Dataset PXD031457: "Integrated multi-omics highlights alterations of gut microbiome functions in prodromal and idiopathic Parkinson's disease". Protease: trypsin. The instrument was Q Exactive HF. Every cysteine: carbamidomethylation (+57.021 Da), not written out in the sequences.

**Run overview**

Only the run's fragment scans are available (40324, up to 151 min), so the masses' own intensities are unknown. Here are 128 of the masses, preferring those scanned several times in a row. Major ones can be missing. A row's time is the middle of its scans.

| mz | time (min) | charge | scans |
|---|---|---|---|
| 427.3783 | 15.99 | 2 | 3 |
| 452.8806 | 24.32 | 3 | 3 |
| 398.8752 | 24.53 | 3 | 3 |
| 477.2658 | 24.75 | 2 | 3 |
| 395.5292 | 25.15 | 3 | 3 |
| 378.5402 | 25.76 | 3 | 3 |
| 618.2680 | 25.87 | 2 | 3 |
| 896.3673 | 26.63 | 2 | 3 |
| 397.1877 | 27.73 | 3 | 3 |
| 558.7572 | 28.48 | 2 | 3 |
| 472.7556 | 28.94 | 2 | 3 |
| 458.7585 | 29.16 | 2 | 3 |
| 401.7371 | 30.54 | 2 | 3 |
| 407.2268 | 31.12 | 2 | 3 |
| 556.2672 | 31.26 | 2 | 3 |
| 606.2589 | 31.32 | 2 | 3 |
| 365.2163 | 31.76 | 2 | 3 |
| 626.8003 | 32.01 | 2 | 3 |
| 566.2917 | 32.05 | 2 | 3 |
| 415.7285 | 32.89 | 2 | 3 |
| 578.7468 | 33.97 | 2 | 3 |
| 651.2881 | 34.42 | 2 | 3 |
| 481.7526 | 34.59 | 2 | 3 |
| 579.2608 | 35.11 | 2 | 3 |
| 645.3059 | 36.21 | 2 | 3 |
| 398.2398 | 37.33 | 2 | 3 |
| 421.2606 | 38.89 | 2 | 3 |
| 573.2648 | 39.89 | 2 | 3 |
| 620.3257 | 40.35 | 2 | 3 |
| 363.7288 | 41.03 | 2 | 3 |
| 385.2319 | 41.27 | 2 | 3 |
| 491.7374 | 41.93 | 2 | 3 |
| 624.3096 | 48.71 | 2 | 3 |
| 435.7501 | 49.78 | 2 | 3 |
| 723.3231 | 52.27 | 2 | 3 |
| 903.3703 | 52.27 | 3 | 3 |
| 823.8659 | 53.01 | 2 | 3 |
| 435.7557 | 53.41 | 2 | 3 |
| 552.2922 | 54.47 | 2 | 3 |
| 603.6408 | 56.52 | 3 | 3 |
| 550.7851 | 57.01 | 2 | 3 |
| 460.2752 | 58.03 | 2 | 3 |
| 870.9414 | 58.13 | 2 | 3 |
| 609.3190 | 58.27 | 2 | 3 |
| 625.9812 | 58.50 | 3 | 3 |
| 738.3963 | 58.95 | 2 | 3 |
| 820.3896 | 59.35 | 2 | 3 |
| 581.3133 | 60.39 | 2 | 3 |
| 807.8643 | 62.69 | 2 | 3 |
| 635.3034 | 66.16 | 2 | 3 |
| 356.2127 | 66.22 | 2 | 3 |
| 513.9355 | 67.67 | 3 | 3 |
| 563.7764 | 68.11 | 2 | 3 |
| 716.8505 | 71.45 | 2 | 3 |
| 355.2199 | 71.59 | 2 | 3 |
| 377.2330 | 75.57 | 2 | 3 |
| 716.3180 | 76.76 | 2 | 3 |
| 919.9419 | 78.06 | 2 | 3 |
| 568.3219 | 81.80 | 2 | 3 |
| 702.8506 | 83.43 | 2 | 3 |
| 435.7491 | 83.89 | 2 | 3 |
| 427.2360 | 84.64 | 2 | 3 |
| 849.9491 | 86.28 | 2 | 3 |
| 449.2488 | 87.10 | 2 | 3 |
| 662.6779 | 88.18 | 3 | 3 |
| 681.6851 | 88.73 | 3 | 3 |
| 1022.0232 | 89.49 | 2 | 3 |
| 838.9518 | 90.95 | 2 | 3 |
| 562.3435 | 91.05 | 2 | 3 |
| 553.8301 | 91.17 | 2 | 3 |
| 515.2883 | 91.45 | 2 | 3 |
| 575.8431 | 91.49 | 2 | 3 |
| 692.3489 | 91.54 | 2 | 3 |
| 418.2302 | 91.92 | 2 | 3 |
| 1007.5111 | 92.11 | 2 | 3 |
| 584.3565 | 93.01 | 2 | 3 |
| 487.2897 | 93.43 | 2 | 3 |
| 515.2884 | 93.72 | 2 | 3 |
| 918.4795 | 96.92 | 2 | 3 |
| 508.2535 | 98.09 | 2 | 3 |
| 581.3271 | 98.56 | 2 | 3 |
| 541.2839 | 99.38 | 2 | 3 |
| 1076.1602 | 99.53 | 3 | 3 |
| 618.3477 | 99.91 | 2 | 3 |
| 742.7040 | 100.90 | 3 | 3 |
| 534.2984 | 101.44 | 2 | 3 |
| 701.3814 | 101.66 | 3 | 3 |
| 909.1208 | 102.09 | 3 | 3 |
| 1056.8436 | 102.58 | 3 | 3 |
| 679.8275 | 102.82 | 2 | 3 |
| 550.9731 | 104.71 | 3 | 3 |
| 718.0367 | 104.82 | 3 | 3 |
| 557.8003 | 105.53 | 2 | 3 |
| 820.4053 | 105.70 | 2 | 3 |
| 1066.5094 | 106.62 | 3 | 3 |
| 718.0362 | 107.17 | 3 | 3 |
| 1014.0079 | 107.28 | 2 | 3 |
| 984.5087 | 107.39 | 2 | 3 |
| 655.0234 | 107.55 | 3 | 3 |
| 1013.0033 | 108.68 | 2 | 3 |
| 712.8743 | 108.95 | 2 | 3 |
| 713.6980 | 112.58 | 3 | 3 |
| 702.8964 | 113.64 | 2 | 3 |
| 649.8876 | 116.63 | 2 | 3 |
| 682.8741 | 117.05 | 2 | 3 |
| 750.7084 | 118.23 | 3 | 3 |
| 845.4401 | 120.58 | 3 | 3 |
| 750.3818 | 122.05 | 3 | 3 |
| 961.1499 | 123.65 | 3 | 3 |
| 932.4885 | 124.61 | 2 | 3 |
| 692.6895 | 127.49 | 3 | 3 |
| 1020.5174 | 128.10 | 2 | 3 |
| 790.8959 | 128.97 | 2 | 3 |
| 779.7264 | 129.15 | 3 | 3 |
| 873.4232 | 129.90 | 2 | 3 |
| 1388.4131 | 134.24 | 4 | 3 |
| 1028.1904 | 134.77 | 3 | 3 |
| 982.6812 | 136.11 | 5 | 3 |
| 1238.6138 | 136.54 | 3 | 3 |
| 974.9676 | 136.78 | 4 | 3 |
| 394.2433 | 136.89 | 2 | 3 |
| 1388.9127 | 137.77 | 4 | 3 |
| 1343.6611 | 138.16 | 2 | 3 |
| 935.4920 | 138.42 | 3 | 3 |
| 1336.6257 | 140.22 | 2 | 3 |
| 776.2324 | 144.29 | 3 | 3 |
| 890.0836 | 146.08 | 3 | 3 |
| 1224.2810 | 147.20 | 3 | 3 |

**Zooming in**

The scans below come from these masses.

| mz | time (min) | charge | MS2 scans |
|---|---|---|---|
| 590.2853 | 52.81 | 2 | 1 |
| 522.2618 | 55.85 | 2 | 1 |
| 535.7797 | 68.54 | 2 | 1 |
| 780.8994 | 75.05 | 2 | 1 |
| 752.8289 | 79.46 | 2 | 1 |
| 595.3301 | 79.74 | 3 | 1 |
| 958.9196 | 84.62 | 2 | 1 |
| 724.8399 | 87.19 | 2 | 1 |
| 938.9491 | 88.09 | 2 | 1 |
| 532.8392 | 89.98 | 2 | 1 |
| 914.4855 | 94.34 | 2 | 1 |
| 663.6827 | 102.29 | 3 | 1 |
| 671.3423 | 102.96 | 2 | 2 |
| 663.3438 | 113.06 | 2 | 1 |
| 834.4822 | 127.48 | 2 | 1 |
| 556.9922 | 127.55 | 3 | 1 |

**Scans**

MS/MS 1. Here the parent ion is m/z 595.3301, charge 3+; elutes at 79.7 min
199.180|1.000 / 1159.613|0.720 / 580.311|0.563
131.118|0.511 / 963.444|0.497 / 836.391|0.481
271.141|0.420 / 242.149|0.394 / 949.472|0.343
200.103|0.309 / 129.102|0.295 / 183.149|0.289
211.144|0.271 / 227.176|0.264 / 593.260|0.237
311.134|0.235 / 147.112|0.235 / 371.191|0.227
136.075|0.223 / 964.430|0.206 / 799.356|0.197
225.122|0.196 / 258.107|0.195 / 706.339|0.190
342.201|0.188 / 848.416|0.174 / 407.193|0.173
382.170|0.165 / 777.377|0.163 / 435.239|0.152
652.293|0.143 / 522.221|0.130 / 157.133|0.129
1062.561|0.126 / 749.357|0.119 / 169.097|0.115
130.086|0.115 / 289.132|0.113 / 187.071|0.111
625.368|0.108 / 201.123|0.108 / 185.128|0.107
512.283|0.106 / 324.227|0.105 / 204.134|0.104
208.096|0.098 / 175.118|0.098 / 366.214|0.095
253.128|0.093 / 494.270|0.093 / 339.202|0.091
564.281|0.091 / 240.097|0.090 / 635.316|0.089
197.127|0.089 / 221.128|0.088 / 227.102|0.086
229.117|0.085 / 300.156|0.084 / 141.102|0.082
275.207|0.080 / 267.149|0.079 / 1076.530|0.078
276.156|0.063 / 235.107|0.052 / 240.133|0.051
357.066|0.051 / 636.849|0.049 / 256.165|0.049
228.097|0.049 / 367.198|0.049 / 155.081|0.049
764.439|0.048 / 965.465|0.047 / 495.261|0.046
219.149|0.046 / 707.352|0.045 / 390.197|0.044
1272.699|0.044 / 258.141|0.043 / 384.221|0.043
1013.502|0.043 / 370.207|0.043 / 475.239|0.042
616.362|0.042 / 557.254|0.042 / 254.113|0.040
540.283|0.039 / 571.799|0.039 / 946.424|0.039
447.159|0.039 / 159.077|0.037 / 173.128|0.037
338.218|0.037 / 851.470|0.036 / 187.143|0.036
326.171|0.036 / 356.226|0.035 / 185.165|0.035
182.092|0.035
Top hit: LQQAALPLLSNAECKK
ID confidence: 0.99
Explained peaks:
y1: 147.112
y2: 275.207
y3: 435.239
y4: 564.281
y5: 635.316
y6: 749.357
y7: 836.391
y8: 949.472
y8^2: 475.239
y9: 1062.561
y10: 1159.613
y10^2: 580.311
y11: 1272.699
y11^2: 636.849
b2: 242.149
b3: 370.207
b5: 512.283
b6: 625.368
y1-H2O: 129.102
y1-NH3: 130.086
y10-NH3^2: 571.799
b2-NH3: 225.122
b5-H2O: 494.270
b5-NH3: 495.261
internal AAL: 256.165
internal QAA: 271.141
internal LPL: 324.227
internal QAAL: 384.221

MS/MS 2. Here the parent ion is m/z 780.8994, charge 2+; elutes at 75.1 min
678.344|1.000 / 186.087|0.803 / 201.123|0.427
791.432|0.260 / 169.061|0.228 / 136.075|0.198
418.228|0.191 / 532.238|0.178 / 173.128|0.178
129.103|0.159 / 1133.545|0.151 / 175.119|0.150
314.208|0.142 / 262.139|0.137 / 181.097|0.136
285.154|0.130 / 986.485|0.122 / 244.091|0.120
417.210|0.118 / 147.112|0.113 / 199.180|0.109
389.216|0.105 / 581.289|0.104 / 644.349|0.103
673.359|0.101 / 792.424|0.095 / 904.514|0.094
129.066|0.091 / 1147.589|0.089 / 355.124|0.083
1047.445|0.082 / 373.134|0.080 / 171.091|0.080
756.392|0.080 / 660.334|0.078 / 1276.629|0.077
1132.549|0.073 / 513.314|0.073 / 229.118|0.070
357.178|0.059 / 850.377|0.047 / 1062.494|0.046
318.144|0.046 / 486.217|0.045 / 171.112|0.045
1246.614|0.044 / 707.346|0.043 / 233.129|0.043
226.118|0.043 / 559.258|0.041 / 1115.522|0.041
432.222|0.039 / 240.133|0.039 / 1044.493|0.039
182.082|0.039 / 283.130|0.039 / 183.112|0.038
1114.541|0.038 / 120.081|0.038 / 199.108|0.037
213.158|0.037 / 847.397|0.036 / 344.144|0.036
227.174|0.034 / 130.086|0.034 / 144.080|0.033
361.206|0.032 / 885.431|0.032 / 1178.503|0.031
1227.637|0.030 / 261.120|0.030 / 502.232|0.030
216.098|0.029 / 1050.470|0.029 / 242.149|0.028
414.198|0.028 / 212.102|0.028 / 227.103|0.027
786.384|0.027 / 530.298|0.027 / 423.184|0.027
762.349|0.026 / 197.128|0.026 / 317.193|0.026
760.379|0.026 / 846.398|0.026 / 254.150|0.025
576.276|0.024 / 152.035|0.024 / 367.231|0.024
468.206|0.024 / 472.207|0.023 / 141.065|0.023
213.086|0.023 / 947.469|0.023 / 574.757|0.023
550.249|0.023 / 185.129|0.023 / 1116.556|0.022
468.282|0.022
Top hit: GQVEDQILPYGVDK
ID confidence: 0.99
Explained peaks:
y1: 147.112
y2: 262.139
y3: 361.206
y4: 418.228
y5: 581.289
y6: 678.344
y7: 791.432
y8: 904.514
y10: 1147.589
y11: 1276.629
b2: 186.087
b3: 285.154
b4: 414.198
y1-H2O: 129.103
y1-NH3: 130.086
y6-H2O: 660.334
b2-NH3: 169.061
internal IL-CO: 199.180
internal DQ-CO: 216.098
internal IL: 227.174
internal VE: 229.118
internal PY-CO: 233.129
internal QI: 242.149
internal DQ: 244.091
internal PY: 261.120
internal PYG: 318.144
internal VED: 344.144
internal EDQ-H2O: 355.124
internal QVE: 357.178
internal EDQ: 373.134
internal PYGV: 417.210
internal QVED: 472.207
internal EDQI: 486.217
internal PYGVD: 532.238
immonium Y: 136.075
y7 iso1: 792.424
Probably co-isolated: TVLIANTSDMPVAAR/2 at m/z 779.92, with y1 175.119, b2 201.123, b3 314.208, y3 317.193, y5 513.314, y6 644.349, y9 947.469, y11 1132.549

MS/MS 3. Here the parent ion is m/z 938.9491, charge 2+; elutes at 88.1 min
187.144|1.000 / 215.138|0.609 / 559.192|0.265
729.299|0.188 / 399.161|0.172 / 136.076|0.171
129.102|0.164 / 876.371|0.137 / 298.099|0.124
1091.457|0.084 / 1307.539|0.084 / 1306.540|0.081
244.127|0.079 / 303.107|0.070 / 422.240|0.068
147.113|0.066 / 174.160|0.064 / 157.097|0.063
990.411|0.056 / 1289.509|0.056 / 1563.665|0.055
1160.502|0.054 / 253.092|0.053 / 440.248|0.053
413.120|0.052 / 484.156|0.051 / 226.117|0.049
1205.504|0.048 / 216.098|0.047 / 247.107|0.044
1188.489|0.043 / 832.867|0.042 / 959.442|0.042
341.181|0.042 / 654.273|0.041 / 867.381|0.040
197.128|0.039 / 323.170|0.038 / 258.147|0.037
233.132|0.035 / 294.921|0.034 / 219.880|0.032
Top hit: TIVGSITNTNFGICHDAG
ID confidence: 0.99
Explained peaks:
y4: 399.161
y5: 559.192
y7: 729.299
y8: 876.371
y9: 990.411
y10: 1091.457
y11: 1205.504
y12: 1306.540
y15: 1563.665
b2: 215.138
y6-H2O: 654.273
y12-NH3: 1289.509
b2-H2O: 197.128
b5-H2O: 440.248
a2: 187.144
internal VG-CO: 129.102
internal VG: 157.097
internal TN: 216.098
internal VGS-H2O: 226.117
internal VGS: 244.127
internal HD: 253.092
internal GSI: 258.147
internal CH: 298.099
internal CHD: 413.120
internal CHDA: 484.156
y12 iso1: 1307.539

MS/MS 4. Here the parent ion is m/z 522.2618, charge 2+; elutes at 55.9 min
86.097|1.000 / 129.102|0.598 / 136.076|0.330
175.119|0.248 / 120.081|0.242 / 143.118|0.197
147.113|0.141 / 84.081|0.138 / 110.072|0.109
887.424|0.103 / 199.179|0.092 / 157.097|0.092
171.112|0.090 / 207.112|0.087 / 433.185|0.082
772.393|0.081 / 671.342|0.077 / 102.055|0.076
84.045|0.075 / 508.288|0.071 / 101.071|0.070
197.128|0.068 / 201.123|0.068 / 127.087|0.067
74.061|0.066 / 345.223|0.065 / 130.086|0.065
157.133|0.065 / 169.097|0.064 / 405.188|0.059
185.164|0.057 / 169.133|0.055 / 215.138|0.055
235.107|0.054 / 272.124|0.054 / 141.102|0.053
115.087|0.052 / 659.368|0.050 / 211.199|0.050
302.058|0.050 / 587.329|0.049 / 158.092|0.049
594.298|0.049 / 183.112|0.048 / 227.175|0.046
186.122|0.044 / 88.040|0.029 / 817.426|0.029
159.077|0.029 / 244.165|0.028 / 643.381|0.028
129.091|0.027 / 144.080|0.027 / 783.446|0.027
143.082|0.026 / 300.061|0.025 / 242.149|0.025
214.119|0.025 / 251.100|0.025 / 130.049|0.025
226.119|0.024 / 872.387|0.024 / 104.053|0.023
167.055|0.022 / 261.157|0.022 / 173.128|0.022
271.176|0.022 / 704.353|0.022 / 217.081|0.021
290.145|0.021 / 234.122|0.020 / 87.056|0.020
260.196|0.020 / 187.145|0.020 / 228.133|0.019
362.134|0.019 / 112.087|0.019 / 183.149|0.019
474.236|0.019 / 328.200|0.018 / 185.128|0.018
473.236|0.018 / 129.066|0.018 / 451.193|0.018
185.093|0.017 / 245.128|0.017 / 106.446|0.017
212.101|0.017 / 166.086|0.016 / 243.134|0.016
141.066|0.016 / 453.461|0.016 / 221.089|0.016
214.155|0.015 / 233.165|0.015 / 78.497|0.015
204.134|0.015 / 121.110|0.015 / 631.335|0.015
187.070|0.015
Top hit: GVDTYYGIR
ID confidence: 0.99
Explained peaks:
y1: 175.119
y3: 345.223
y4: 508.288
y6: 772.393
y7: 887.424
b2: 157.097
b3: 272.124
y1-NH3: 158.092
y2-NH3: 271.176
y3-NH3: 328.200
a2: 129.102
internal GI-CO: 143.118
internal GI: 171.112
internal DT: 217.081
internal YG: 221.089
immonium T: 74.061
immonium L/I: 86.097
immonium D: 88.040
immonium R-NH3: 112.087
immonium Y: 136.076

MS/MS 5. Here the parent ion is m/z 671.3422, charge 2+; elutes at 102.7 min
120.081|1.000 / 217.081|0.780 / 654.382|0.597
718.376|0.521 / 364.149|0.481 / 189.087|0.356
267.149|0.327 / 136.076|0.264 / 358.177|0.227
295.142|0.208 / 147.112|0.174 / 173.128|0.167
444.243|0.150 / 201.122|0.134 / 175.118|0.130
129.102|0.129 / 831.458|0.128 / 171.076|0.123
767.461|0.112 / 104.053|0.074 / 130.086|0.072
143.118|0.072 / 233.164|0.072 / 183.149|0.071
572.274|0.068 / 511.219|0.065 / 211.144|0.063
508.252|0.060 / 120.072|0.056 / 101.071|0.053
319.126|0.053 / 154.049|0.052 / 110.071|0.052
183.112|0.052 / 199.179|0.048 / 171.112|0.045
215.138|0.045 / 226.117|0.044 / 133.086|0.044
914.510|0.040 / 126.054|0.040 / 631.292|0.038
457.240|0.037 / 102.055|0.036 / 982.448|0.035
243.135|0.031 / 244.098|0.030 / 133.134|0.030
Top hit: SEFFIPLM[+15.9949]VDK
ID confidence: 0.99
Explained peaks:
y1: 147.112
y4: 508.252
y6: 718.376
y7: 831.458
b2: 217.081
b3: 364.149
b4: 511.219
y1-H2O: 129.102
y1-NH3: 130.086
y4-CH4SO: 444.243
y6-CH4SO: 654.382
y7-CH4SO: 767.461
a2: 189.087
internal IP-CO: 183.149
internal IP: 211.144
internal FF-CO: 267.149
internal FF: 295.142
internal PLM[+15.9949]: 358.177
internal PLM[+15.9949]V: 457.240
internal PLM[+15.9949]VD: 572.274
immonium E: 102.055
immonium M: 104.053
immonium F: 120.081

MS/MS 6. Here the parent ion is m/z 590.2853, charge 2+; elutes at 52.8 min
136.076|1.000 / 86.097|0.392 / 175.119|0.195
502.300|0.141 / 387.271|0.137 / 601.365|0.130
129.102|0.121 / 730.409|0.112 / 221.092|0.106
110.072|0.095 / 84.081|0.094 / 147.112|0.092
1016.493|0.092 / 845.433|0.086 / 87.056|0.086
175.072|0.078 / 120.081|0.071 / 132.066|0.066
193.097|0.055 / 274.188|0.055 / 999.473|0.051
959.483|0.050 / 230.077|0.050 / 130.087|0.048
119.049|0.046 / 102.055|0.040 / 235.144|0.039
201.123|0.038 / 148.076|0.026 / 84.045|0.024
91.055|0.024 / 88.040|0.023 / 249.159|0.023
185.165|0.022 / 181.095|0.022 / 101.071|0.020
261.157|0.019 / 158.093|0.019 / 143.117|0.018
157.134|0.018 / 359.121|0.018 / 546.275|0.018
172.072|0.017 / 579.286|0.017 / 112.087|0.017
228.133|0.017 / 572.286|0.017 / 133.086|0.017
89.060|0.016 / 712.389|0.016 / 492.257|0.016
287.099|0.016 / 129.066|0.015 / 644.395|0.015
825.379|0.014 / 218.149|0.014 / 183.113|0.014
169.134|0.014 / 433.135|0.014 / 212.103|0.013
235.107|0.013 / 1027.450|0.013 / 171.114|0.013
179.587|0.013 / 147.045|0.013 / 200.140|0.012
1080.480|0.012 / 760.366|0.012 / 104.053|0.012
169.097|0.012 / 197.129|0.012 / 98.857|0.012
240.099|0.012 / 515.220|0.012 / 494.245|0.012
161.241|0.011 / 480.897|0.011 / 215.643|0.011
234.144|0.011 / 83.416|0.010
Top hit: YGNDEVDIVR
ID confidence: 0.99
Explained peaks:
y1: 175.119
y2: 274.188
y3: 387.271
y4: 502.300
y5: 601.365
y6: 730.409
y7: 845.433
y8: 959.483
y9: 1016.493
b2: 221.092
y1-NH3: 158.093
y6-H2O: 712.389
y9-NH3: 999.473
b4-NH3: 433.135
a2: 193.097
internal GN: 172.072
internal ND: 230.077
internal GND: 287.099
internal NDE: 359.121
immonium E-H2O: 84.045
immonium L/I: 86.097
immonium N: 87.056
immonium D: 88.040
immonium E: 102.055
immonium R-NH3: 112.087
immonium Y: 136.076

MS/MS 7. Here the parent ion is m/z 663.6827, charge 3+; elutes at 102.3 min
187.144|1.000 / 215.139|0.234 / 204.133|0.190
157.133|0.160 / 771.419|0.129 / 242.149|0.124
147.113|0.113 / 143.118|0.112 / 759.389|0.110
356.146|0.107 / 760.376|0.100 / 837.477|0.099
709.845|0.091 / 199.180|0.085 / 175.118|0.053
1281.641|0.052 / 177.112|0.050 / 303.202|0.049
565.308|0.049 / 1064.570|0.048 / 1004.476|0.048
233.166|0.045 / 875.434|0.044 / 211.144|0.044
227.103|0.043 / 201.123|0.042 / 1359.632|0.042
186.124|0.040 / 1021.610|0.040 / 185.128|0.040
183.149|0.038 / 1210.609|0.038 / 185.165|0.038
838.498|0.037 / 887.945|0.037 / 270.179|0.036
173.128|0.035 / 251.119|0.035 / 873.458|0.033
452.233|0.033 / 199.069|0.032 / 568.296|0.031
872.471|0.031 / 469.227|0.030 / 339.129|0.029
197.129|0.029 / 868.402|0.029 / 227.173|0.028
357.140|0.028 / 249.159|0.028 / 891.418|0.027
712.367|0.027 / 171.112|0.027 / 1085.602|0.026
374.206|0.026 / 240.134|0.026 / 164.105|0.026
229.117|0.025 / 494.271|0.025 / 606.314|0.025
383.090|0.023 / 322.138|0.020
Top hit: TILSGVHAFYEPEELVGK
ID confidence: 0.99
Explained peaks:
y1: 147.113
y2: 204.133
y3: 303.202
y7: 771.419
y10: 1210.609
y11: 1281.641
y12^2: 709.845
y13^2: 759.389
y16^2: 887.945
b2: 215.139
y2-H2O: 186.124
b2-H2O: 197.129
a2: 187.144
internal LS-CO: 173.128
internal IL-CO: 199.180
internal LS: 201.123
internal EP: 227.103
internal IL: 227.173
internal LVG: 270.179
internal EPE: 356.146
internal PEEL: 469.227
internal PEELV: 568.296

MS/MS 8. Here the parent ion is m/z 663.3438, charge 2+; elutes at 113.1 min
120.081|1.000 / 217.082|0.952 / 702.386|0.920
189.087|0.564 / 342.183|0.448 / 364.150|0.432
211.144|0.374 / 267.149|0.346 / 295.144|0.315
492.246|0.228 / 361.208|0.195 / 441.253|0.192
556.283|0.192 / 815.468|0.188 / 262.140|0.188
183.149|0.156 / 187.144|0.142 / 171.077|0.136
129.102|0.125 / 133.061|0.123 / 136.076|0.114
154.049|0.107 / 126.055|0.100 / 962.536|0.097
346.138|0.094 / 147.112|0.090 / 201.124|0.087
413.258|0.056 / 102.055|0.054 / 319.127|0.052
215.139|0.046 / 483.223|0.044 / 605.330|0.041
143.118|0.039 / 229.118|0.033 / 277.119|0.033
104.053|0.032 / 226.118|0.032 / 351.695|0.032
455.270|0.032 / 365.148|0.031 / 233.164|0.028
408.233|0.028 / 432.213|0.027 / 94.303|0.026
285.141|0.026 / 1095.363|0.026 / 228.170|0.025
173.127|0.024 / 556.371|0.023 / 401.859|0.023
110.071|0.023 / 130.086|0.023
Compared with scan 5, the neutral mass is about 16.00 Da lighter. Shared peaks include scan 5's b2, b3 and y1. Moved by the same mass: scan 5's y4 to 492.246, y6 to 702.386, y7 to 815.468.
Top hit: SEFFIPLMVDK
ID confidence: 0.99
Explained peaks:
y1: 147.112
y2: 262.140
y3: 361.208
y4: 492.246
y5: 605.330
y6: 702.386
y6^2: 351.695
y7: 815.468
y7^2: 408.233
y8: 962.536
b2: 217.082
b3: 364.150
y1-H2O: 129.102
y1-NH3: 130.086
b3-H2O: 346.138
a2: 189.087
internal IP-CO: 183.149
internal IP: 211.144
internal FF-CO: 267.149
internal EF: 277.119
internal FF: 295.144
internal PLM: 342.183
internal PLMV: 441.253
internal IPLM: 455.270
internal PLMVD: 556.283
immonium E: 102.055
immonium M: 104.053
immonium F: 120.081
b3 iso1: 365.148

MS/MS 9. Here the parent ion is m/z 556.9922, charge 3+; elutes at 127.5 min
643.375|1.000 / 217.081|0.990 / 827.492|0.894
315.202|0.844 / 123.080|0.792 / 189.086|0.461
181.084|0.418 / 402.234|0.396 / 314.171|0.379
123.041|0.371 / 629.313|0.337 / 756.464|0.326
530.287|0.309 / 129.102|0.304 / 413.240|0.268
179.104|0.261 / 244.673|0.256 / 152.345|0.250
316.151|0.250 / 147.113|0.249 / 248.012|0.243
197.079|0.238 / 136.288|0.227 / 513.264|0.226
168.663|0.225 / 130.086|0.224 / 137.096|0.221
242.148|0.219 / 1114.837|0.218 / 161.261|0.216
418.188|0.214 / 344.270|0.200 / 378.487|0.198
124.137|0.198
Top hit: SEVIAEIVALLQSPAK via the M+1 peak
ID confidence: 0.99
Explained peaks:
y1: 147.113
y3: 315.202
y4: 402.234
y5: 530.287
y6: 643.375
y7: 756.464
y8: 827.492
b2: 217.081
b3: 316.151
b6: 629.313
y1-H2O: 129.102
y1-NH3: 130.086
y5-NH3: 513.264
a2: 189.086
internal LQ: 242.148
internal IAE: 314.171
internal EVIA: 413.240

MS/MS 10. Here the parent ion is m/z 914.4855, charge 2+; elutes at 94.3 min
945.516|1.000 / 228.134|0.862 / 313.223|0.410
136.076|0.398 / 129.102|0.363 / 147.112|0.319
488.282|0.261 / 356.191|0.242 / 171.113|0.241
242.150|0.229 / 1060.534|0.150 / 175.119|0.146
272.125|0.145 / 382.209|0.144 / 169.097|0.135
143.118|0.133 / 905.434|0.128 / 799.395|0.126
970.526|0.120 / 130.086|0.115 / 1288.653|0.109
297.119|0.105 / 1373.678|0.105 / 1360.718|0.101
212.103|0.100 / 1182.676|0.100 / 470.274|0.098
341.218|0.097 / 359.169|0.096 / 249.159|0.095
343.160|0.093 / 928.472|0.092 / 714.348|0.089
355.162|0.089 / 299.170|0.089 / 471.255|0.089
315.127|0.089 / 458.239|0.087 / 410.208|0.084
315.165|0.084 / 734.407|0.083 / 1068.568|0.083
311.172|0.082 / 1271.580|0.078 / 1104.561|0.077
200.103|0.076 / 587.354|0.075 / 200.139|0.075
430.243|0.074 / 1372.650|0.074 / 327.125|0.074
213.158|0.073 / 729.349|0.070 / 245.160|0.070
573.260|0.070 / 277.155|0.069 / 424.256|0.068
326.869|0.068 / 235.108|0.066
Top hit: IGGLQADIDPNFVQNVK
ID confidence: 0.99
Explained peaks:
y1: 147.112
y4: 488.282
y5: 587.354
y8: 945.516
y9: 1060.534
y11: 1288.653
b2: 171.113
b3: 228.134
b4: 341.218
y1-H2O: 129.102
y1-NH3: 130.086
y4-H2O: 470.274
y4-NH3: 471.255
a2: 143.118
a3: 200.139
a4: 313.223
internal QA: 200.103
internal PN: 212.103
internal LQ: 242.150
internal GLQ: 299.170
internal QAD: 315.127
internal DPN: 327.125
internal GGLQ: 356.191
internal PNF: 359.169
internal PNFV: 458.239

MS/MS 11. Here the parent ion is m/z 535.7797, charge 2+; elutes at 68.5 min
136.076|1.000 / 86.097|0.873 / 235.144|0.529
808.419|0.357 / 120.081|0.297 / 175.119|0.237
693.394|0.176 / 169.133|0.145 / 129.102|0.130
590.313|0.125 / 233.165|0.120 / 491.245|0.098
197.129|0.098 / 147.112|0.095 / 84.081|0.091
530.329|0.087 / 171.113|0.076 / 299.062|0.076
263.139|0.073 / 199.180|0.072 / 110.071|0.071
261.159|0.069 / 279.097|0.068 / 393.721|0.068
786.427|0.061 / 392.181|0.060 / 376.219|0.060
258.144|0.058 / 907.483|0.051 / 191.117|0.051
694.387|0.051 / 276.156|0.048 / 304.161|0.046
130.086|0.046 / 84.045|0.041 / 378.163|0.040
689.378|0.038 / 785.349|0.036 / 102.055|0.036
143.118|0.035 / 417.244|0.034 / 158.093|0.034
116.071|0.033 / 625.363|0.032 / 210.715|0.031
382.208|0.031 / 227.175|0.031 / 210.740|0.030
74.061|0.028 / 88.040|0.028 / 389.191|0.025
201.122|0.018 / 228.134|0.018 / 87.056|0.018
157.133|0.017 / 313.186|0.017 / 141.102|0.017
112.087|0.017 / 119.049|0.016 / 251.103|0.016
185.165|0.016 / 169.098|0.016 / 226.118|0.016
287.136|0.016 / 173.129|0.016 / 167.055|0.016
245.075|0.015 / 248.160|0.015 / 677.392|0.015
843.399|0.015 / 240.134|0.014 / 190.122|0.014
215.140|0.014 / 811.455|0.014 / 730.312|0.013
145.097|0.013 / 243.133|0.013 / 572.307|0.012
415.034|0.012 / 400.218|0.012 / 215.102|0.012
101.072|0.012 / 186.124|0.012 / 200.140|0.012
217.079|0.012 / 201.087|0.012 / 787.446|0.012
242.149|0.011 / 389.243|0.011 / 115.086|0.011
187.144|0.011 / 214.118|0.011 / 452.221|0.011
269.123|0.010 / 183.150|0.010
Top hit: YVDYLIER
ID confidence: 0.98
Explained peaks:
y1: 175.119
y2: 304.161
y3: 417.244
y4: 530.329
y5: 693.394
y6: 808.419
y7: 907.483
b2: 263.139
b3: 378.163
y1-NH3: 158.093
y2-NH3: 287.136
y3-NH3: 400.218
a2: 235.144
internal LI-CO: 199.180
internal VD: 215.102
internal IE-CO: 215.140
internal LI: 227.175
internal IE: 243.133
internal DY-CO: 251.103
internal DY: 279.097
internal DYL: 392.181
internal VDYL: 491.245
immonium E-H2O: 84.045
immonium L/I: 86.097
immonium D: 88.040
immonium E: 102.055
immonium R-NH3: 112.087
immonium Y: 136.076
y5 iso1: 694.387

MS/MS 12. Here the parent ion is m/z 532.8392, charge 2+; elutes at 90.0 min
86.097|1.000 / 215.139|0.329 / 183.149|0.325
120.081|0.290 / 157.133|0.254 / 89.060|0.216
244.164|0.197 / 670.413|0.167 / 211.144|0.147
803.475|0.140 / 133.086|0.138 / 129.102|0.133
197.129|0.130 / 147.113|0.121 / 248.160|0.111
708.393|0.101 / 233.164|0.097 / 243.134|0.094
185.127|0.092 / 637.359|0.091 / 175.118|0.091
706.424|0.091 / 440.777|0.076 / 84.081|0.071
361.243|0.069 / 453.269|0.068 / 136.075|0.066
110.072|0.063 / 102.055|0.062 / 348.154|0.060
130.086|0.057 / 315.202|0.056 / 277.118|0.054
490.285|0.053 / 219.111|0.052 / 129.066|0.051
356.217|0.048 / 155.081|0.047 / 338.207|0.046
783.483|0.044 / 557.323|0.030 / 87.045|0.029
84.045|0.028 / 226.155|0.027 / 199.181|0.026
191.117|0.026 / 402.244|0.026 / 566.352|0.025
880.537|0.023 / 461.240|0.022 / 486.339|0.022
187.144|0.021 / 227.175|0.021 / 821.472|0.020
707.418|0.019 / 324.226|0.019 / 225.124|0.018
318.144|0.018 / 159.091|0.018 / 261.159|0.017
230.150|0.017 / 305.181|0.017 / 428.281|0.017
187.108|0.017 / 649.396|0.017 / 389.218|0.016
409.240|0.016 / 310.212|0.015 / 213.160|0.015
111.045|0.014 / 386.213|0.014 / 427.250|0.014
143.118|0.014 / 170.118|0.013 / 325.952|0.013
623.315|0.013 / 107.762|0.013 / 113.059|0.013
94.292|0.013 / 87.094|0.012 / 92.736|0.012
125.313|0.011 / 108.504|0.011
Top hit: ALPIIEIAPK
ID confidence: 0.99
Explained peaks:
y1: 147.113
y2: 244.164
y3: 315.202
y4: 428.281
y5: 557.323
y6: 670.413
y7: 783.483
y8: 880.537
y8^2: 440.777
b2: 185.127
y1-H2O: 129.102
y1-NH3: 130.086
y2-H2O: 226.155
b8-H2O: 803.475
a2: 157.133
internal LPI: 324.226
internal IIE-H2O: 338.207
internal IIE: 356.217
internal IEIA: 427.250
internal PIIE: 453.269
internal PIIEI: 566.352
immonium E-H2O: 84.045
immonium K-NH3: 84.081
immonium L/I: 86.097
immonium E: 102.055

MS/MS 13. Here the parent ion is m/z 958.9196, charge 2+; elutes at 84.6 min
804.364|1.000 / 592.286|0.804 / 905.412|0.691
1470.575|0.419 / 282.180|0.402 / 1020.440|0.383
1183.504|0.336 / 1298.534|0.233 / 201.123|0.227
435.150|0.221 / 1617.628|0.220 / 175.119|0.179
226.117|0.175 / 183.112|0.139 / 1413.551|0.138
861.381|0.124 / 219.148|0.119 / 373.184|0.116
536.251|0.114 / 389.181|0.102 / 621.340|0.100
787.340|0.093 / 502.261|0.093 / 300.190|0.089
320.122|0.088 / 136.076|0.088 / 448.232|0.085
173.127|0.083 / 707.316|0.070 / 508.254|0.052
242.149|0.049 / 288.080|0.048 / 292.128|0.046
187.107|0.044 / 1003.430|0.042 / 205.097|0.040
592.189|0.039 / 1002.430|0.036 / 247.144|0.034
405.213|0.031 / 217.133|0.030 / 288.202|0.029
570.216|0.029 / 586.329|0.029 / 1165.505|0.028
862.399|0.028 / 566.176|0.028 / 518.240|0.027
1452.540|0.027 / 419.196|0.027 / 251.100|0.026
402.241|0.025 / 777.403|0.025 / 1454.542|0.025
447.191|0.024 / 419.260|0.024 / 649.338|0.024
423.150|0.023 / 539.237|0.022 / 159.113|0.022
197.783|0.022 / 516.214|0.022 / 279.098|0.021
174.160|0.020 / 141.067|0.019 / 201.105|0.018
Top hit: LSVFGDDYDTPDGSCIR
ID confidence: 0.99
Explained peaks:
y1: 175.119
y2: 288.202
y3: 448.232
y5: 592.286
y6: 707.316
y7: 804.364
y8: 905.412
y9: 1020.440
y10: 1183.504
y11: 1298.534
y12: 1413.551
y13: 1470.575
y14: 1617.628
b2: 201.123
b3: 300.190
y4-NH3: 518.240
y7-NH3: 787.340
y9-H2O: 1002.430
b2-H2O: 183.112
b3-H2O: 282.180
a2: 173.127
internal SV-CO: 159.113
internal SV: 187.107
internal FG: 205.097
internal VF-CO: 219.148
internal VF: 247.144
internal DY-CO: 251.100
internal DY: 279.098
internal GDD: 288.080
internal FGD: 320.122
internal VFGD: 419.196
internal FGDD: 435.150
immonium Y: 136.076
y9-H2O iso1: 1003.430

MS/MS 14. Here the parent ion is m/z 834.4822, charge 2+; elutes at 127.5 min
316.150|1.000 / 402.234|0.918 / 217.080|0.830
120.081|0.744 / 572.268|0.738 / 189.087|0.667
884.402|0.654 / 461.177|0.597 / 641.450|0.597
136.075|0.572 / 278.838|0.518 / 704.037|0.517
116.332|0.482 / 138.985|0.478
Top hit: SEVIAEIVALLQSPAK
ID confidence: 0.60
Explained peaks:
y4: 402.234
b2: 217.080
b3: 316.150
a2: 189.087

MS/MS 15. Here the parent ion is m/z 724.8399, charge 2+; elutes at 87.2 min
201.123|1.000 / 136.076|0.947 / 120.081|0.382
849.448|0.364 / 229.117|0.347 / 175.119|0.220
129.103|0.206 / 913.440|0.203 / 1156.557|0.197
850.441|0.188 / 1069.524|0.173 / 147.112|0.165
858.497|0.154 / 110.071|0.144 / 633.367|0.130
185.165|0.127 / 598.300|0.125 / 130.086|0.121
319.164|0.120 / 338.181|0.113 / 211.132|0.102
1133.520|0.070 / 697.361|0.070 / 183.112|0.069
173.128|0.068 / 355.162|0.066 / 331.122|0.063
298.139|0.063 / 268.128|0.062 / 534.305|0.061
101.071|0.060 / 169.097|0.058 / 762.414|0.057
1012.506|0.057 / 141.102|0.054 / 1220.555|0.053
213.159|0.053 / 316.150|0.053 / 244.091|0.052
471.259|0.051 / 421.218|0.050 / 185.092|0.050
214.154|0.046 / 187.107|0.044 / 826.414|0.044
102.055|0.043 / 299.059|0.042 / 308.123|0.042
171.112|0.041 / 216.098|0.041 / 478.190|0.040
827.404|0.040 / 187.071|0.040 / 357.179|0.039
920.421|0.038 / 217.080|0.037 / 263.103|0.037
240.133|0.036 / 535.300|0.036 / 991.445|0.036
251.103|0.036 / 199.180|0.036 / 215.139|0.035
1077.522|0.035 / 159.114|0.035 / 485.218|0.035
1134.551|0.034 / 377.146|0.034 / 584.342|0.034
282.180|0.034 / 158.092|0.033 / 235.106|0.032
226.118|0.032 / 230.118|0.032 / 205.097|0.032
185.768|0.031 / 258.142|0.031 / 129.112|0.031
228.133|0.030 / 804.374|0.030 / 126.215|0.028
Top hit: DLSGYSEVLM[+15.9949]YR
ID confidence: 0.99
Explained peaks:
y1: 175.119
y2: 338.181
y3: 485.218
y4: 598.300
y5: 697.361
y6: 826.414
y7: 913.440
y9: 1133.520
y10: 1220.555
b2: 229.117
b3: 316.150
y1-NH3: 158.092
y3-CH4SO: 421.218
y4-CH4SO: 534.305
y5-CH4SO: 633.367
y6-CH4SO: 762.414
y7-CH4SO: 849.448
y8-CH4SO: 1012.506
y9-CH4SO: 1069.524
y10-CH4SO: 1156.557
b3-H2O: 298.139
b4-H2O: 355.162
a2: 201.123
internal VL-CO: 185.165
internal VL: 213.159
internal SE: 217.080
internal LSG-H2O: 240.133
internal YS: 251.103
internal LSG: 258.142
internal SGY: 308.123
immonium E: 102.055
immonium R: 129.112
immonium Y: 136.076
b2 iso1: 230.118
y4-CH4SO iso1: 535.300
y6 iso1: 827.404
y7-CH4SO iso1: 850.441

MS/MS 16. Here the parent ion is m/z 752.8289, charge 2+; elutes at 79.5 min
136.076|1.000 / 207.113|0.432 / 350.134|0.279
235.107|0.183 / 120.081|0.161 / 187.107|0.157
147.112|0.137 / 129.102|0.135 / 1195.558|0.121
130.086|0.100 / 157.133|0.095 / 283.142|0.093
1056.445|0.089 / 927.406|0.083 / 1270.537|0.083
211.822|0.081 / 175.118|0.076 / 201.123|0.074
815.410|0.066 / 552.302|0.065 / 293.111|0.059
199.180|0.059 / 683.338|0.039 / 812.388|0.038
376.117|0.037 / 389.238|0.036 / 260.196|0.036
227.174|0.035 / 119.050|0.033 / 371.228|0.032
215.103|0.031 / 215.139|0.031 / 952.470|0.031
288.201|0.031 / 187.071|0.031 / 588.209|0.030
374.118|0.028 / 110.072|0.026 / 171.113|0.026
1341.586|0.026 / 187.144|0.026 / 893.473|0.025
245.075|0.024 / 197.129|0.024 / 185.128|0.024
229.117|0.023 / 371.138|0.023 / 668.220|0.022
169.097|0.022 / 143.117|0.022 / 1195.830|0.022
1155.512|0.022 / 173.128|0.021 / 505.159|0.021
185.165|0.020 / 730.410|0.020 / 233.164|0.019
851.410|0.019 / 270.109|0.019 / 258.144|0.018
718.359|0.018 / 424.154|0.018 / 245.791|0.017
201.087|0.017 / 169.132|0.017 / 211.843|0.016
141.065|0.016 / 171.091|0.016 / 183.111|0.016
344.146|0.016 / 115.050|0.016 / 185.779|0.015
Top hit: YADVEDEMYELK
ID confidence: 0.99
Explained peaks:
y1: 147.112
y2: 260.196
y3: 389.238
y4: 552.302
y5: 683.338
y6: 812.388
y7: 927.406
y8: 1056.445
y9: 1155.512
y10: 1270.537
y11: 1341.586
b2: 235.107
b3: 350.134
y1-H2O: 129.102
y1-NH3: 130.086
y3-H2O: 371.228
a2: 207.113
internal AD: 187.071
internal DV-CO: 187.107
internal VE-CO: 201.123
internal DV: 215.103
internal VE: 229.117
internal ED: 245.075
internal YE: 293.111
internal DVE: 344.146
internal EDE: 374.118
internal DEM: 376.117
internal EMY: 424.154
internal EDEM: 505.159
immonium Y: 136.076

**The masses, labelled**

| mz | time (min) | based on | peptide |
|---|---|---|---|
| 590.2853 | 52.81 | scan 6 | YGNDEVDIVR |
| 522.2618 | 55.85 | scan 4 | GVDTYYGIR |
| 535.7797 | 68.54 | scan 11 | YVDYLIER |
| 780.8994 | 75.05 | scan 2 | GQVEDQILPYGVDK |
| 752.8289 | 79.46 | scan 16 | YADVEDEMYELK |
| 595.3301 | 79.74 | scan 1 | LQQAALPLLSNAECKK |
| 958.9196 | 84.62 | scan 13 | LSVFGDDYDTPDGSCIR |
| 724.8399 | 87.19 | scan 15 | DLSGYSEVLM[+15.9949]YR |
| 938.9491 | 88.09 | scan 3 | TIVGSITNTNFGICHDAG |
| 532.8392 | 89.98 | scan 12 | ALPIIEIAPK |
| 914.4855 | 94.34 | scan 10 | IGGLQADIDPNFVQNVK |
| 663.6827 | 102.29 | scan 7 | TILSGVHAFYEPEELVGK |
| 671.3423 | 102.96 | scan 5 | SEFFIPLM[+15.9949]VDK |
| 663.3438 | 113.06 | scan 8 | SEFFIPLMVDK |
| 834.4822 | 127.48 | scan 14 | SEVIAEIVALLQSPAK (uncertain) |
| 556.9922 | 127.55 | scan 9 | SEVIAEIVALLQSPAK via the M+1 peak |